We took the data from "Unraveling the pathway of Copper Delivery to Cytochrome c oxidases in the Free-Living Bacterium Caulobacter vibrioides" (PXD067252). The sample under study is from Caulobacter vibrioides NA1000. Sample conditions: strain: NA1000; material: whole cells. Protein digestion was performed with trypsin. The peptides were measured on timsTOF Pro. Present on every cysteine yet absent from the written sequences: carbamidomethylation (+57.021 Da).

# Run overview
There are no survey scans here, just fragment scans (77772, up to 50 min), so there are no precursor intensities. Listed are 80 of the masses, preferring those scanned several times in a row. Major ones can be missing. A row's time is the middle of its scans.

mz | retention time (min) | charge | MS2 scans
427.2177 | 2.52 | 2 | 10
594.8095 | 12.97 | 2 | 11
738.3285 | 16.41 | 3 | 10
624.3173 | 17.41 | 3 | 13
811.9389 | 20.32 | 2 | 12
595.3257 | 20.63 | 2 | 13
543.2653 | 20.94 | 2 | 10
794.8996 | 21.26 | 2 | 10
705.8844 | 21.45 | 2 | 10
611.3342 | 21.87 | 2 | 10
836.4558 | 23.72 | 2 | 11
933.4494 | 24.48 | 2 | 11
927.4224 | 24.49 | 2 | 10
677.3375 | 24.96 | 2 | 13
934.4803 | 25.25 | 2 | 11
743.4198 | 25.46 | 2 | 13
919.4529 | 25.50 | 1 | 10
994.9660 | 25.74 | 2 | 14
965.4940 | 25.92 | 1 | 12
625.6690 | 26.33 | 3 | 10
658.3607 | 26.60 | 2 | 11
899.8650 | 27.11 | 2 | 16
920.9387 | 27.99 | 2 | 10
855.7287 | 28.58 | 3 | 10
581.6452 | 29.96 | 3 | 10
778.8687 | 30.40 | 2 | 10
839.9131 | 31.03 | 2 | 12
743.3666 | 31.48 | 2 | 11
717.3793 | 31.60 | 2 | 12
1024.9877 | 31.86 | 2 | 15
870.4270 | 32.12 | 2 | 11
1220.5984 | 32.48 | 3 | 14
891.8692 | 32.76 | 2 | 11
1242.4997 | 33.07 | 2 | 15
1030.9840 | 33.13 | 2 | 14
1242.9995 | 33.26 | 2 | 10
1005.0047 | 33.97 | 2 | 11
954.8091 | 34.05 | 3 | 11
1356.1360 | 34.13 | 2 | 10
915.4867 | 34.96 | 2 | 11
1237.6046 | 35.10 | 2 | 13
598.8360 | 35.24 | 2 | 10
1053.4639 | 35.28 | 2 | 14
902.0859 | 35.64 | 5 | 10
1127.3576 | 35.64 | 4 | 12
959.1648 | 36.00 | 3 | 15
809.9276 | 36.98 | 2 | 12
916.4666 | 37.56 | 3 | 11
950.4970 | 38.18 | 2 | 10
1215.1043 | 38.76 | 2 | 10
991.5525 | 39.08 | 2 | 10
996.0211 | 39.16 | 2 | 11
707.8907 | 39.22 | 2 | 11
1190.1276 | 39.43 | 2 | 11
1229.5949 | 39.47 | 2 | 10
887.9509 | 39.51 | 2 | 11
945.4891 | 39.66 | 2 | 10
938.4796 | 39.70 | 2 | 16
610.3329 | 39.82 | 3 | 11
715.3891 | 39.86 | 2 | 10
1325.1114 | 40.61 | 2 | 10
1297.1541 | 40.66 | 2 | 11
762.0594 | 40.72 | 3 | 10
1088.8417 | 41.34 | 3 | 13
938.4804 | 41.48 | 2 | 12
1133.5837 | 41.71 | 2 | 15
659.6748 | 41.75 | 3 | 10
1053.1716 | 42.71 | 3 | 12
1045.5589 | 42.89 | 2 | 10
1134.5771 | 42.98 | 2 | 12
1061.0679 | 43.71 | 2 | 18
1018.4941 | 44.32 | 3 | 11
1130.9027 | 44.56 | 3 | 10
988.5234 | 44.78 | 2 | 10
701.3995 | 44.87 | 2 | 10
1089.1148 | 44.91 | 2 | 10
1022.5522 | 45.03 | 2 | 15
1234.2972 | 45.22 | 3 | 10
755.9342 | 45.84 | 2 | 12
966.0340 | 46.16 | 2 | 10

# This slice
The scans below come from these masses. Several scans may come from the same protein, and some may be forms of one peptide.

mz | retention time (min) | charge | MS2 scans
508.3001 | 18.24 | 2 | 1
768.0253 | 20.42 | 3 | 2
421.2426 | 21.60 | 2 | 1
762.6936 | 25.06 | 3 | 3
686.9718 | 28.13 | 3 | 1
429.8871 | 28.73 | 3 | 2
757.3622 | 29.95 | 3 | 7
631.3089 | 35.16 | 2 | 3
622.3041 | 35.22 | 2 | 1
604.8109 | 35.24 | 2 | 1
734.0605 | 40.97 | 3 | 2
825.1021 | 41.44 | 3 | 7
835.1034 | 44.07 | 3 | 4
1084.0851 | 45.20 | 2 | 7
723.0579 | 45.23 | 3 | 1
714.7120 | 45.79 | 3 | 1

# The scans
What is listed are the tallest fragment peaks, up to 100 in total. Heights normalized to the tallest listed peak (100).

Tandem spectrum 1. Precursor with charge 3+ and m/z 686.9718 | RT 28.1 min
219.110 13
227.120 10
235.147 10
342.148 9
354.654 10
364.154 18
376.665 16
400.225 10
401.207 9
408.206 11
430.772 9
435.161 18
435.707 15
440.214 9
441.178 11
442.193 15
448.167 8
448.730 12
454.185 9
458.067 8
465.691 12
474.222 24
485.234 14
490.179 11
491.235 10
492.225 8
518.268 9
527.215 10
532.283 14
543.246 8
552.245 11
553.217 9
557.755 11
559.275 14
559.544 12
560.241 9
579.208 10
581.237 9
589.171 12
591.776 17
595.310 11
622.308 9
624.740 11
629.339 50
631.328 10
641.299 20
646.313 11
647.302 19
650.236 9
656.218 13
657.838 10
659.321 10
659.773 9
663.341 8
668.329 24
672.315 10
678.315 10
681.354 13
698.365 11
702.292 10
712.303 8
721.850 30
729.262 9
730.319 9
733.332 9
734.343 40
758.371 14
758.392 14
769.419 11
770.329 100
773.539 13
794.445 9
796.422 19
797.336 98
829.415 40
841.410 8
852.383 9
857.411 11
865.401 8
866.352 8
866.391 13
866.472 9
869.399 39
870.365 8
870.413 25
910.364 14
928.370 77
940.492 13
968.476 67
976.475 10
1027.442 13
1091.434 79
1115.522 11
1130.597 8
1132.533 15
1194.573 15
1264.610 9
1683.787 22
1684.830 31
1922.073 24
Sequence: DGKPQDEVVYMSAM[Oxidation]EESK
P(correct): 90%
From: DNA-directed RNA polymerase subunit beta (rpoB, B8GZW7)
Explained peaks:
y4	492.225
y7	797.336
y8	928.370
y9	1091.434
b6	641.299
b7	770.329
b8	869.399
b9	968.476
y4-H2O	474.222
y7-CH4SO	733.332
y8-H2O	910.364
y9-CH4SO	1027.442
b7-H2O++	376.665
b8-NH3	852.383
b10-NH3++	557.755

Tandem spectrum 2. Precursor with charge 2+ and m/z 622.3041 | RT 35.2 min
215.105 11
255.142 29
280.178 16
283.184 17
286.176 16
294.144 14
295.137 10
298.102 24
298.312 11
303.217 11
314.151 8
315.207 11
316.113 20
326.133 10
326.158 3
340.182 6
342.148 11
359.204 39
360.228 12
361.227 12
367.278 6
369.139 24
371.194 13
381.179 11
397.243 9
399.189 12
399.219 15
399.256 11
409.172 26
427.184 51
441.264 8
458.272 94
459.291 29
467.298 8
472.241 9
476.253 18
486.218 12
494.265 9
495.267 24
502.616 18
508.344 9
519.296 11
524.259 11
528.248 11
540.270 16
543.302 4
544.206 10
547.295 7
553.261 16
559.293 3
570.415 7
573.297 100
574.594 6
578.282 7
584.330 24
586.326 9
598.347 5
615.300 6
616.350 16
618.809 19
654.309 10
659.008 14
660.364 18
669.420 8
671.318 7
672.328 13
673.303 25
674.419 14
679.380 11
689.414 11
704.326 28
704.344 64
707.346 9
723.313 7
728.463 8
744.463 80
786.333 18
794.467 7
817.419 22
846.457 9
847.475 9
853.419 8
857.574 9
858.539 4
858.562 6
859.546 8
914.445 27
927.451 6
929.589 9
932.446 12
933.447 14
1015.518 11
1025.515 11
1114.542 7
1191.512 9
Sequence: ET[Dehydrated]VDLMDVSPR
P(correct): 65%
Also possible: E[Dehydrated]TVDLMDVSPR (20%); ETVD[Dehydrated]LMDVSPR (5%)
The peaks do not settle the modification site.
From: DNA-directed RNA polymerase subunit beta (rpoB, B8GZW7)
Explained peaks, taking the likeliest candidate:
y3	359.204
y4	458.272
y5	573.297
y6	704.344
y7	817.419
y8	932.446
y10	1114.542
b4	427.184
b5	540.270
b6	671.318
b7	786.333
y2-NH3	255.142
y8-H2O	914.445
b3-H2O	294.144
b4-H2O	409.172
a4	399.189
y8 isotope	933.447

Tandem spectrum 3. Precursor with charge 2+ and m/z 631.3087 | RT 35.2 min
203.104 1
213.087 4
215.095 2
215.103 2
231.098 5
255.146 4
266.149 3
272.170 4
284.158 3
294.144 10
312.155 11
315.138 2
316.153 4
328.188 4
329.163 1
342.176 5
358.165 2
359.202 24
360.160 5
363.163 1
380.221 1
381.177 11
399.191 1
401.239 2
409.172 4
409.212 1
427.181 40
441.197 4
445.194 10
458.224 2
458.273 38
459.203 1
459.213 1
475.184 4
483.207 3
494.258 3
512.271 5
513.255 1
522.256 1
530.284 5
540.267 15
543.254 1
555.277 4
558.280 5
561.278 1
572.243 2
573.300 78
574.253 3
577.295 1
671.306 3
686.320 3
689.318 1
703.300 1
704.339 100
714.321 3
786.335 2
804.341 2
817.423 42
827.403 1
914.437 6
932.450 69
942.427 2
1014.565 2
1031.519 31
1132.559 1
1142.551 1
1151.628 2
Sequence: ETVDLMDVSPR
P(correct): 99%
From: DNA-directed RNA polymerase subunit beta (rpoB, B8GZW7)
Explained peaks:
y2	272.170
y3	359.202
y4	458.273
y5	573.300
y6	704.339
y7	817.423
y7++	409.212
y8	932.450
y9	1031.519
y10	1132.559
b2	231.098
b4	445.194
b5	558.280
b6	689.318
b7	804.341
y2-NH3	255.146
y3-NH3	342.176
y6-H2O	686.320
y8-H2O	914.437
b2-H2O	213.087
b3-H2O	312.155
b4-H2O	427.181
b5-H2O	540.267
b6-H2O	671.306
b7-H2O	786.335
a2	203.104
a5	530.284
internal-VD	215.103
internal-VSP-H2O	266.149
internal-VSP	284.158
internal-TVD	316.153
internal-VDL	328.188
internal-DLM	360.160
internal-DLMD	475.184

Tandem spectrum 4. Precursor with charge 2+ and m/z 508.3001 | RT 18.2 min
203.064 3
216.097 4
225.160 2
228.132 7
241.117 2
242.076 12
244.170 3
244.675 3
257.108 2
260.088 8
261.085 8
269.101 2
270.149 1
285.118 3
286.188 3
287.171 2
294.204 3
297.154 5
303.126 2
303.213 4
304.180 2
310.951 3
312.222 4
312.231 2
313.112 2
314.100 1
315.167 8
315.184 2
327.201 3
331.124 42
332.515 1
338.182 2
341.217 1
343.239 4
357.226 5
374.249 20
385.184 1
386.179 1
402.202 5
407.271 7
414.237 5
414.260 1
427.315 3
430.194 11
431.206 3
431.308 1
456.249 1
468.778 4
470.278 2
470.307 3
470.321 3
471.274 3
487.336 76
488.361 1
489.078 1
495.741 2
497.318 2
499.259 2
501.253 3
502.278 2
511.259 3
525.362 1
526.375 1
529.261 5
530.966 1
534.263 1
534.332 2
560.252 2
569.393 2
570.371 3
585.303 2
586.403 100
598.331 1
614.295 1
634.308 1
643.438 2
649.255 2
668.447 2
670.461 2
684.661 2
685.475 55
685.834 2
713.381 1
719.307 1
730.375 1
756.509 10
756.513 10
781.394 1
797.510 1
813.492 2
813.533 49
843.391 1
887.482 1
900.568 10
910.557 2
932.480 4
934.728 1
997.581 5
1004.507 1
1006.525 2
Sequence: DSGAVVIAKR
P(correct): 99%
From: DNA-directed RNA polymerase subunit beta (rpoB, B8GZW7)
Explained peaks:
y2	303.213
y3	374.249
y4	487.336
y5	586.403
y6	685.475
y6++	343.239
y7	756.509
y8	813.533
y8++	407.271
y9	900.568
b2	203.064
b3	260.088
b4	331.124
b5	430.194
b6	529.261
b8	713.381
y2-NH3	286.188
y3-NH3	357.226
y4-NH3	470.307
y6-NH3	668.447
b3-H2O	242.076
b4-H2O	313.112
b6-H2O	511.259
internal-SGA	216.097
internal-GAV	228.132
internal-VVI	312.231
internal-SGAV	315.167
internal-GAVV	327.201

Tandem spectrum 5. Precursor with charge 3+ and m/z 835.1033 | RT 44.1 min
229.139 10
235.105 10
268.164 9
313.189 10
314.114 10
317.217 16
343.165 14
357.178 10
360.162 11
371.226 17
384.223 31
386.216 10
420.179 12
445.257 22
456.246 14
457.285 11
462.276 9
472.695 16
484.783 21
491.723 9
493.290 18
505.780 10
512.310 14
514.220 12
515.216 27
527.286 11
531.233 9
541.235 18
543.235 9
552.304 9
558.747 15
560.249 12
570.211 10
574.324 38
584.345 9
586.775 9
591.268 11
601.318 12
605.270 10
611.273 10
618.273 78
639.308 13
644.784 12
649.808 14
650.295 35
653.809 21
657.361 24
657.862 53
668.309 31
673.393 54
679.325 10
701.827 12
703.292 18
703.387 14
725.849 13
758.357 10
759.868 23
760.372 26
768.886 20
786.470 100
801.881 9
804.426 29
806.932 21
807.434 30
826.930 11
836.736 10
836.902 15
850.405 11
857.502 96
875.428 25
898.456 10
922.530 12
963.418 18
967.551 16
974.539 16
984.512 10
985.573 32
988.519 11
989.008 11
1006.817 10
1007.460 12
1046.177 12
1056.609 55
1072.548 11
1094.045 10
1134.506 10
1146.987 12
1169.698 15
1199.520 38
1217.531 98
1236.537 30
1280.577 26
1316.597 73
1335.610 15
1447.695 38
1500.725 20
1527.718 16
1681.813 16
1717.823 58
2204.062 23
Sequence: FQRSNQSTCINQRPLVKVGDR
P(correct): 60%
From: DNA-directed RNA polymerase subunit beta (rpoB, B8GZW7), if the peptide is right
Explained peaks:
y5	574.324
y6	673.393
y7	786.470
y10++	584.345
b13-H2O++	801.881
b14-H2O++	850.405

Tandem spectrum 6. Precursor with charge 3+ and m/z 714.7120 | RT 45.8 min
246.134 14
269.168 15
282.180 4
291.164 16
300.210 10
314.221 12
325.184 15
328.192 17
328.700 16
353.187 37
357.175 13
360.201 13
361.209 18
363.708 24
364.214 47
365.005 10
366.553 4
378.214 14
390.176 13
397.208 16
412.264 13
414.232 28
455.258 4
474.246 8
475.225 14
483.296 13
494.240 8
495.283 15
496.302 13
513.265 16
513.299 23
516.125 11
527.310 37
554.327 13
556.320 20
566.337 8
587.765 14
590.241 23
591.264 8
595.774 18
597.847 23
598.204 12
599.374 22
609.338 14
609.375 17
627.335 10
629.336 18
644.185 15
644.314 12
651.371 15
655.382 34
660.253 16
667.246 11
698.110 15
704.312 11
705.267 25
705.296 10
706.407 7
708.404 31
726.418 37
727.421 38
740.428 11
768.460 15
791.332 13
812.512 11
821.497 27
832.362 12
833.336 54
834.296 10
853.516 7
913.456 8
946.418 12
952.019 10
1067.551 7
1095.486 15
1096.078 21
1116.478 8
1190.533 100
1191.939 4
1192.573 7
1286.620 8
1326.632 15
Sequence: QVVSVAAALIPFLENDDANR
P(correct): 99%
From: DNA-directed RNA polymerase subunit beta (rpoB, B8GZW7)
Explained peaks:
y3	360.201
y4	475.225
y5	590.241
y7	833.336
y8	946.418
y10	1190.533
y10++	595.774
b4	414.232
b5	513.299
b7	655.382
b8	726.418
y11-NH3	1286.620
b4-NH3	397.208
b5-H2O	495.283
b6-H2O	566.337
b8-H2O	708.404
b9-H2O	821.497
internal-LEN	357.175

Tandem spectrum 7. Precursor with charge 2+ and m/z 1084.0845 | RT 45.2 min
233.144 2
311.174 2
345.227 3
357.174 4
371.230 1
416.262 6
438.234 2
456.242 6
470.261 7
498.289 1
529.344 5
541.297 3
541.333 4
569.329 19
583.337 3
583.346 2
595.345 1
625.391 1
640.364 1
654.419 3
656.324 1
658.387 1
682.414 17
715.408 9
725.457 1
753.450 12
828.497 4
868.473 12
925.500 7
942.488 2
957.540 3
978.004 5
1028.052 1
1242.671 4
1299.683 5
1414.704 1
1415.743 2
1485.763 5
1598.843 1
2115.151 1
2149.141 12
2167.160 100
Sequence: IVAGDIIADGPSTELGELALGR
P(correct): 99%
From: DNA-directed RNA polymerase subunit beta (rpoB, B8GZW7)
Explained peaks:
y3	345.227
y4	416.262
y5	529.344
y6	658.387
y7	715.408
y8	828.497
y9	957.540
y12	1242.671
y13	1299.683
y14	1414.704
y15	1485.763
y16	1598.843
y19++	942.488
y20++	978.004
b5	456.242
b6	569.329
b7	682.414
b8	753.450
b9	868.473
b10	925.500
b5-H2O	438.234
a6	541.333
a7	654.419
a8	725.457
parent	2167.160
internal-AGDI	357.174

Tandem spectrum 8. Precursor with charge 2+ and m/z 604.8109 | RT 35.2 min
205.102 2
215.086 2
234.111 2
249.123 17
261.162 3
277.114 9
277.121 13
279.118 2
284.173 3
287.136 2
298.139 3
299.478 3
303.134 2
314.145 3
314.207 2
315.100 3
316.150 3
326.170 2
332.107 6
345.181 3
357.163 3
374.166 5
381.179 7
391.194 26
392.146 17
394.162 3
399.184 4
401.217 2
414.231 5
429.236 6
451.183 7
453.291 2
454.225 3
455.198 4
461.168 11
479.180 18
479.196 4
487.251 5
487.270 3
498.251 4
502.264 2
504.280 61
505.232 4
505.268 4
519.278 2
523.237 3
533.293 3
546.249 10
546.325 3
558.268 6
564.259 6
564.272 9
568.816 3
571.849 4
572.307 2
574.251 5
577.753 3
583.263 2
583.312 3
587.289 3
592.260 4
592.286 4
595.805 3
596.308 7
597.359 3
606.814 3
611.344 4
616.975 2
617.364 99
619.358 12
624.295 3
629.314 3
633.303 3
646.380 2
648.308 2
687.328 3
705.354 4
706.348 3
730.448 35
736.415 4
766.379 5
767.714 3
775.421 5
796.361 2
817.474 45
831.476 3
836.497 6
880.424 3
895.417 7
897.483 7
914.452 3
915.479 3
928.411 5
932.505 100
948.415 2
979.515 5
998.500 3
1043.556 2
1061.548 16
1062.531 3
Sequence: FEDSILISER
P(correct): 99%
From: DNA-directed RNA polymerase subunit beta (rpoB, B8GZW7)
Explained peaks:
y3	391.194
y4	504.280
y5	617.364
y6	730.448
y7	817.474
y8	932.505
y9	1061.548
b2	277.121
b3	392.146
b4	479.180
b5	592.260
b6	705.354
y2-NH3	287.136
y3-NH3	374.166
y4-NH3	487.251
y8-NH3	915.479
b4-H2O	461.168
b5-H2O	574.251
b6-H2O	687.328
a2	249.123
a4	451.183
a5	564.272
parent-H2O++	595.805
parent-NH3++	596.308
internal-DSI-H2O	298.139
internal-SIL	314.207
internal-DSI	316.150
internal-DSIL	429.236

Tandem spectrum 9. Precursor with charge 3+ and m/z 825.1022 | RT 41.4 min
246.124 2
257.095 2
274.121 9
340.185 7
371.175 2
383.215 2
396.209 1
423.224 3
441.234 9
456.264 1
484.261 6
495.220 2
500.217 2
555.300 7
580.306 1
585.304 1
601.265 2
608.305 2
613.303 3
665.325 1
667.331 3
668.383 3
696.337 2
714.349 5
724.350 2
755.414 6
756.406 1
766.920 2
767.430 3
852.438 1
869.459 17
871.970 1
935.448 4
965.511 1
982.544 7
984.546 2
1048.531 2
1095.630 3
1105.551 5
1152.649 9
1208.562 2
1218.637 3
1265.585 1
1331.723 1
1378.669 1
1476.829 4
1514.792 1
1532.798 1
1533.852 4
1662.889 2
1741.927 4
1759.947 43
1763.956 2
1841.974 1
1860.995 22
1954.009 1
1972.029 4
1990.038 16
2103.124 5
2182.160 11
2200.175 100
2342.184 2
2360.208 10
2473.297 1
Sequence: ICPIETPEGPNIGLINSLATHAR
P(correct): 99%
From: DNA-directed RNA polymerase subunit beta (rpoB, B8GZW7)
Explained peaks:
y3	383.215
y5	555.300
y6	668.383
y7	755.414
y8	869.459
y9	982.544
y10	1095.630
y11	1152.649
y14	1476.829
y15	1533.852
y15++	767.430
y16	1662.889
y17	1759.947
y18	1860.995
y20	2103.124
y21	2200.175
y22	2360.208
b2	274.121
b3	371.175
b4	484.261
b5	613.303
b6	714.349
b11	1208.562
b13	1378.669
b19	1990.038
y8-NH3	852.438
y9-NH3	965.511
y17-H2O	1741.927
y17-NH3++	871.970
y21-H2O	2182.160
y22-H2O	2342.184
b6-H2O	696.337
b19-H2O	1972.029
a2	246.124
a4	456.264
a5	585.304
parent	2473.297
internal-PIE	340.185
internal-PIET	441.234
internal-PEGPN	495.220
internal-CPIE	500.217
internal-PEGPNI	608.305
internal-PIETPE	667.331

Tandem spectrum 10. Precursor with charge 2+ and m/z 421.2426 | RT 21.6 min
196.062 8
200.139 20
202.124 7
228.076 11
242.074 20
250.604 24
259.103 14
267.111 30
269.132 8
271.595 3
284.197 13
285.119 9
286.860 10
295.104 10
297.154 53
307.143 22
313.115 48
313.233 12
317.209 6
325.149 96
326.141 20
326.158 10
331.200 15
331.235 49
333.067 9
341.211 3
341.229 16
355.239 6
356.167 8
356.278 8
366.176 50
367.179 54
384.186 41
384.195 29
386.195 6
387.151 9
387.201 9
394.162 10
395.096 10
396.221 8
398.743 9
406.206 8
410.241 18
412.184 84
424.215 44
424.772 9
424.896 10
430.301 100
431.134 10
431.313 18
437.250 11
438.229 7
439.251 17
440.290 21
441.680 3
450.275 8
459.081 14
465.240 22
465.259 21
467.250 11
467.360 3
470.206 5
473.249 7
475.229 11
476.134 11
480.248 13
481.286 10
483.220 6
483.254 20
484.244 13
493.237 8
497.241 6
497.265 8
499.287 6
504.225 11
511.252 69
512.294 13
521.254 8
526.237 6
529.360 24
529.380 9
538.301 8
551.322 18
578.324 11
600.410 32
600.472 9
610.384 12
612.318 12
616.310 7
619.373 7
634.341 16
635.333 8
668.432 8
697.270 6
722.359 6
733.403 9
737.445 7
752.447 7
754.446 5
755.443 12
Sequence: DS[Dehydrated]GAVVIAK
P(correct): 50%
Also possible: D[Dehydrated]SGAVVIAK (35%)
The peaks do not settle the modification site.
From: DNA-directed RNA polymerase subunit beta (rpoB, B8GZW7)
Explained peaks, taking the likeliest candidate:
y3	331.235
y4	430.301
y6	600.410
b4	313.115
b5	412.184
b6	511.252
y2-H2O	200.139
b4-H2O	295.104
b6-H2O	493.237
a4	285.119
a6	483.254
internal-VIA	284.197
internal-S[Dehydrated]GAV	297.154

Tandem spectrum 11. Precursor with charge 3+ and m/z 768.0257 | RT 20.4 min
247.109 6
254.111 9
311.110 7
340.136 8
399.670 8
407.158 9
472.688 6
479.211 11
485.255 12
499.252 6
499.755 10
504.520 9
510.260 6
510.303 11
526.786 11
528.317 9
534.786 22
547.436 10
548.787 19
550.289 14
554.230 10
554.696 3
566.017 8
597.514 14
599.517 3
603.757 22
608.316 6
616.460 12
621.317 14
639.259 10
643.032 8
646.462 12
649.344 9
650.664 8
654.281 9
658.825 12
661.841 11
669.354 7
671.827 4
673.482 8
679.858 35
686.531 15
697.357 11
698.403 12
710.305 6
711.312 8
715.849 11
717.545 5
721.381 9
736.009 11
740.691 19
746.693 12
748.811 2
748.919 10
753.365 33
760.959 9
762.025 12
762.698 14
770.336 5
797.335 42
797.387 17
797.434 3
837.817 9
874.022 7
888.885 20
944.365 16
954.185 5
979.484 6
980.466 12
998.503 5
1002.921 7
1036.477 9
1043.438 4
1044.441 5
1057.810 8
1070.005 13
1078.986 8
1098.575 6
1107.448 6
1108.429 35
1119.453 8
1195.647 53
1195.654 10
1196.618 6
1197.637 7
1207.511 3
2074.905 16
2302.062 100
Sequence: VKDGKPQDEVVYM[Oxidation]SAM[Oxidation]EESK
P(correct): 90%
From: DNA-directed RNA polymerase subunit beta (rpoB, B8GZW7)
Explained peaks:
y5	639.259
y6	710.305
y7	797.335
y8	944.365
y8++	472.688
y9	1107.448
y9++	554.230
y10++	603.757
y18	2074.905
b5	528.317
b9++	499.252
b10++	548.787
b11	1195.647
b12++	679.858
b13++	753.365
y9-CH4SO	1043.438
b5-H2O	510.303
b9-H2O	979.484
b9-NH3	980.466
parent-CH4SO+++	746.693
parent-H2O+++	762.025
parent	2302.062
y9-CH4SO isotope	1044.441

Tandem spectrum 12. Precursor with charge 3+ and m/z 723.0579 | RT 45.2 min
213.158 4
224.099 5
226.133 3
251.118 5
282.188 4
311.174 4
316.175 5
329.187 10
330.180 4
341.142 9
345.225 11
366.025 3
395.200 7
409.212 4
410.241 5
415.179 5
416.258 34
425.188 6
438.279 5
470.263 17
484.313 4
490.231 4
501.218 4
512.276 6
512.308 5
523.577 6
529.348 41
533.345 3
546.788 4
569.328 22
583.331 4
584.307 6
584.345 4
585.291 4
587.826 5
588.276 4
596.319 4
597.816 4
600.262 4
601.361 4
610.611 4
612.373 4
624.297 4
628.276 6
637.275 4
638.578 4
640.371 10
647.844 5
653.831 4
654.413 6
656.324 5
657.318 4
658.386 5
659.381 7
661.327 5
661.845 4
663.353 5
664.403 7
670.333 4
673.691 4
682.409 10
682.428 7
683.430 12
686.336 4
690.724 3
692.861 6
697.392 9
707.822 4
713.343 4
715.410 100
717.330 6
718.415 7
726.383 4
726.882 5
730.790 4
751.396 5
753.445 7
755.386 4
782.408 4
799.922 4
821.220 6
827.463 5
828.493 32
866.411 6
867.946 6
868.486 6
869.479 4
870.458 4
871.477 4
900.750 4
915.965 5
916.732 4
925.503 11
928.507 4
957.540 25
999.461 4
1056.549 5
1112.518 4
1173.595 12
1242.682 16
The same neutral mass as scan 7, at another charge and at about the same time. Recurring here: that scan's y3, y4, y5, y6, y7, y8, y9 and y12.
Sequence: IVAGDIIADGPSTELGELALGR
P(correct): 99%
From: DNA-directed RNA polymerase subunit beta (rpoB, B8GZW7)
Explained peaks:
y3	345.225
y4	416.258
y5	529.348
y6	658.386
y7	715.410
y8	828.493
y9	957.540
y12	1242.682
y16++	799.922
b2	213.158
b6	569.328
b7	682.409
b8	753.445
b9	868.486
b10	925.503
y6-H2O	640.371
y7-H2O	697.392
y9-H2O++	470.263
b7-H2O	664.403
internal-ADGP	341.142
internal-PSTE	415.179
internal-PSTELG	585.291

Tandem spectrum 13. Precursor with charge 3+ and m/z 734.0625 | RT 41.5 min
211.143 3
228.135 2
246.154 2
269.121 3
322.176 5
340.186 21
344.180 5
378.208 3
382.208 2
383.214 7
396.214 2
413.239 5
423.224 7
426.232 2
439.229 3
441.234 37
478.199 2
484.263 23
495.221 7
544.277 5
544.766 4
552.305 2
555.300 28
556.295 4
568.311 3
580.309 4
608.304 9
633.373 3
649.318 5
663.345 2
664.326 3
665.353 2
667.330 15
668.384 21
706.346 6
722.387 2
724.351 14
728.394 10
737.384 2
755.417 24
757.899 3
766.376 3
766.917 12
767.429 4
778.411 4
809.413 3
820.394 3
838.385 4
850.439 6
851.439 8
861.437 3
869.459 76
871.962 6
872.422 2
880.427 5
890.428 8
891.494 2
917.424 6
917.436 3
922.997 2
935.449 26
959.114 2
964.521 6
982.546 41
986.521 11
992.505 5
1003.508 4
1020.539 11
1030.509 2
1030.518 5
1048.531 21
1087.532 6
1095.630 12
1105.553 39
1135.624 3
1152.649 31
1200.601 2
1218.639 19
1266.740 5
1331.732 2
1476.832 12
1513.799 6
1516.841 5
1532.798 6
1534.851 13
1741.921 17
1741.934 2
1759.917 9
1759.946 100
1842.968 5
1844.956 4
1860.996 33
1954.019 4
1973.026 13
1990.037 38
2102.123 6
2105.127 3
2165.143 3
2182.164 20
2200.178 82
Compared with scan 9, this peptide measures about 273.12 Da lighter. The peaks in common include scan 9's y8, y9, y10, y11, y14, y15++, y17 and y18. Shifted by that mass: that scan's b4 to 211.143 (b2 here), b5 to 340.186 (b3 here), b6 to 441.234 (b4 here), b11 to 935.449 (b9 here), b13 to 1105.553 (b11 here).
Sequence: PIETPEGPNIGLINSLATHAR
P(correct): 99%
From: DNA-directed RNA polymerase subunit beta (rpoB, B8GZW7)
Explained peaks:
y2	246.154
y3	383.214
y4	484.263
y5	555.300
y6	668.384
y7	755.417
y7++	378.208
y8	869.459
y9	982.546
y10	1095.630
y11	1152.649
y12++	633.373
y14	1476.832
y15++	767.429
y17	1759.946
y18	1860.996
y19	1990.037
b2	211.143
b3	340.186
b4	441.234
b6	667.330
b7	724.351
b9	935.449
b10	1048.531
b11	1105.553
b12	1218.639
b13	1331.732
b15	1532.798
y8-H2O++	426.232
y11-NH3	1135.624
y11-NH3++	568.311
y17-H2O	1741.934
y17-NH3++	871.962
y18-H2O	1842.968
y19-NH3	1973.026
y19-H2O++	986.521
b3-H2O	322.176
b4-H2O	423.224
b6-H2O	649.318
b7-H2O	706.346
b9-H2O	917.436
b10-H2O	1030.518
a4	413.239
a10	1020.539
parent-NH3+++	728.394
parent	2200.178
internal-NI	228.135
internal-IET	344.180
internal-GPNI	382.208
internal-PEGPN	495.221
internal-PEGPNI	608.304

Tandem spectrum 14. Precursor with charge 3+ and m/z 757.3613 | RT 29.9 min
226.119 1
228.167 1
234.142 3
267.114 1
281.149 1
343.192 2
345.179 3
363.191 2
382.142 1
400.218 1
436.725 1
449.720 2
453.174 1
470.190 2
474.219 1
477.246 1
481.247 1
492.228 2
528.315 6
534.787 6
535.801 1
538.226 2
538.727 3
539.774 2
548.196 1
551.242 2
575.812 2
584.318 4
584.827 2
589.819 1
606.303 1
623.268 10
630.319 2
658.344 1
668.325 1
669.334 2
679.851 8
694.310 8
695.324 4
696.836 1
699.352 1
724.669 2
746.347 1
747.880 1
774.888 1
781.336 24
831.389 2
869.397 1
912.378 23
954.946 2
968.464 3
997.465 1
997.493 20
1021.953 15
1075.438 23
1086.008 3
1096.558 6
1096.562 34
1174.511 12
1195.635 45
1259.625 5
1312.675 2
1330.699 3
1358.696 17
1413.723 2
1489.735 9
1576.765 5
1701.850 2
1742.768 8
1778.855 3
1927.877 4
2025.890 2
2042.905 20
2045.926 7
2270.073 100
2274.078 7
Compared with scan 11, the neutral mass is about 31.99 Da lighter. The peaks in common include scan 11's b5, b11 and b12++. Shifted by that mass, divided by the ion's charge: scan 11's y8 to 912.378, y9 to 1075.438, y9++ to 538.226, y18 to 2042.905.
Sequence: VKDGKPQDEVVYMSAMEESK
P(correct): 99%
From: DNA-directed RNA polymerase subunit beta (rpoB, B8GZW7)
Explained peaks:
y2	234.142
y3	363.191
y4	492.228
y5	623.268
y6	694.310
y7	781.336
y8	912.378
y9	1075.438
y9++	538.226
y10	1174.511
y15	1742.768
y17	1927.877
y18	2042.905
y18++	1021.953
y19++	1086.008
b2	228.167
b3	343.192
b4	400.218
b5	528.315
b9	997.493
b10	1096.562
b11	1195.635
b12	1358.696
b12++	679.851
b13	1489.735
b14	1576.765
b16	1778.855
y3-H2O	345.179
y4-H2O	474.219
y18-NH3	2025.890
b10-H2O++	539.774
a12	1330.699
parent	2270.073
internal-PQ	226.119
internal-YMS	382.142
internal-PQDE	470.190
internal-PQDEVV	668.325

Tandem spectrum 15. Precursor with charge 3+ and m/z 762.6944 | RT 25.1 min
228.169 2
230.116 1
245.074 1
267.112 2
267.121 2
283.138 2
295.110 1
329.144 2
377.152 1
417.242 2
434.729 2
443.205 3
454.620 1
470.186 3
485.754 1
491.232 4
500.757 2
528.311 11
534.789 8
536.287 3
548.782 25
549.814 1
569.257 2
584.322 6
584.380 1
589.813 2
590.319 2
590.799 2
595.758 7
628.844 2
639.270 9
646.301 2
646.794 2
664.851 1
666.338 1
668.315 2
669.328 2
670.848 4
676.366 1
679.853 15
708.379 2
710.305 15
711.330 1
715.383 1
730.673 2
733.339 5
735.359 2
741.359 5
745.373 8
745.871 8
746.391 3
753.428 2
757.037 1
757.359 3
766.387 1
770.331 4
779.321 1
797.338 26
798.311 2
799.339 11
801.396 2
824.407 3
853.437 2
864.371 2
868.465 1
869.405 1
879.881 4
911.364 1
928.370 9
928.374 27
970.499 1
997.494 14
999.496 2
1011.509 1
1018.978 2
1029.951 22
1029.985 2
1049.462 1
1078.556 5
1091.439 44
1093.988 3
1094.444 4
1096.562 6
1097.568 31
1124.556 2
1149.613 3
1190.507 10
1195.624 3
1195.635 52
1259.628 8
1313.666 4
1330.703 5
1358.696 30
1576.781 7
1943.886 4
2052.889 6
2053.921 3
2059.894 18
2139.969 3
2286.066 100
Compared with scan 11, this peptide measures about 15.99 Da lighter. Recurring here: scan 11's b5, b10++, b11, b12++, y5, y6 and y7. Moved by the same mass, divided by the ion's charge: that scan's b13++ to 745.373, y8 to 928.374, y9 to 1091.439, y10++ to 595.758.
Sequence: VKDGKPQDEVVYMSAM[Oxidation]EESK
P(correct): 99%
From: DNA-directed RNA polymerase subunit beta (rpoB, B8GZW7)
Explained peaks:
y5	639.270
y6	710.305
y7	797.338
y8	928.374
y9	1091.439
y10	1190.507
y10++	595.758
y15++	879.881
y17	1943.886
y18++	1029.951
y19++	1093.988
b2	228.169
b5	528.311
b7	753.428
b8	868.465
b8++	434.729
b9	997.494
b10	1096.562
b10++	548.782
b11	1195.635
b12	1358.696
b12++	679.853
b13++	745.373
b14	1576.781
b15++	824.407
b18	2052.889
b19	2139.969
y6-CH4SO	646.301
y7-CH4SO	733.339
y7-H2O	779.321
y8-NH3	911.364
b10-H2O	1078.556
b11-NH3++	589.813
b12-H2O++	670.848
a12	1330.703
parent-CH4SO+++	741.359
parent	2286.066
internal-YM	295.110
internal-PQDE	470.186
internal-PQDEV	569.257
b11-NH3++ isotope	590.319
b13++ isotope	745.871

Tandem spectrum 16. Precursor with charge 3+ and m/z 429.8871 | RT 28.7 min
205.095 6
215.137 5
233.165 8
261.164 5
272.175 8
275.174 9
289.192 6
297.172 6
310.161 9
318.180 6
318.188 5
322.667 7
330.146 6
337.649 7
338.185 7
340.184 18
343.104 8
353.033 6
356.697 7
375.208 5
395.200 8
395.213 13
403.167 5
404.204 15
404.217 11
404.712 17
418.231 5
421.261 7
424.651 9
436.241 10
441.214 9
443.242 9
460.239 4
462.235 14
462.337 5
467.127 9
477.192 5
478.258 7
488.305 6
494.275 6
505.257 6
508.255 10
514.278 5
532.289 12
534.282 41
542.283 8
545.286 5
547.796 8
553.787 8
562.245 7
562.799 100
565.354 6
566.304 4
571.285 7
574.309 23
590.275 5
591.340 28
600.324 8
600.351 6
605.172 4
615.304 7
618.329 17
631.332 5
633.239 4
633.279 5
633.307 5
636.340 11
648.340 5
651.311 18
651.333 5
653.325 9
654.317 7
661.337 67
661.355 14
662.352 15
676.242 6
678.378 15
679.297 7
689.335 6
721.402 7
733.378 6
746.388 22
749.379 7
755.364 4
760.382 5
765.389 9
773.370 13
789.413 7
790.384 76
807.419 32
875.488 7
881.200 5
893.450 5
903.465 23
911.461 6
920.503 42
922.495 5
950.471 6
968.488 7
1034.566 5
Sequence: YGFIESPYRR
P(correct): 99%
From: DNA-directed RNA polymerase subunit beta (rpoB, B8GZW7)
Explained peaks:
y3	494.275
y4	591.340
y5	678.378
y6	807.419
y6++	404.204
y7	920.503
y8++	534.282
y9++	562.799
y4-NH3	574.309
y5-NH3	661.337
y6-H2O	789.413
y6-NH3	790.384
y6-H2O++	395.200
y7-NH3	903.465
y9-H2O++	553.787
b6-H2O	679.297

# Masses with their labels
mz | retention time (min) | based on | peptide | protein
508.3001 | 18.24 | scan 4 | DSGAVVIAKR | rpoB
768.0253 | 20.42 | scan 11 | VKDGKPQDEVVYM[Oxidation]SAM[Oxidation]EESK | rpoB
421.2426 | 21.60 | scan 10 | DS[Dehydrated]GAVVIAK (site uncertain) | rpoB
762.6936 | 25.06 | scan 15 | VKDGKPQDEVVYMSAM[Oxidation]EESK | rpoB
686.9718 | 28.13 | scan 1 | DGKPQDEVVYMSAM[Oxidation]EESK | rpoB
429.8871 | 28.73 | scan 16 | YGFIESPYRR | rpoB
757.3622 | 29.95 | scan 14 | VKDGKPQDEVVYMSAMEESK | rpoB
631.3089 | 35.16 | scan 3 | ETVDLMDVSPR | rpoB
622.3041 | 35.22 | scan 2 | ET[Dehydrated]VDLMDVSPR (site uncertain) | rpoB
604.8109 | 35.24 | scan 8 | FEDSILISER | rpoB
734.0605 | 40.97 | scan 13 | PIETPEGPNIGLINSLATHAR | rpoB
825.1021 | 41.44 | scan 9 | ICPIETPEGPNIGLINSLATHAR | rpoB
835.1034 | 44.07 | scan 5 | FQRSNQSTCINQRPLVKVGDR (uncertain) | rpoB, if the peptide is right
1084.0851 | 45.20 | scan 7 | IVAGDIIADGPSTELGELALGR | rpoB
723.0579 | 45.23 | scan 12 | IVAGDIIADGPSTELGELALGR | rpoB
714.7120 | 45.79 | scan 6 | QVVSVAAALIPFLENDDANR | rpoB

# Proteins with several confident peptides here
- Scans 1, 2, 3, 4, 6, 7, 8, 9, 10, 11, 12, 13, 14, 15 and 16: 11 peptides of DNA-directed RNA polymerase subunit beta (rpoB, B8GZW7). These scans cover residues 566-588, 592-621, 655-685, 718-727, 783-804 and 818-827 of its 1356 residues. Scan 5 may belong here too.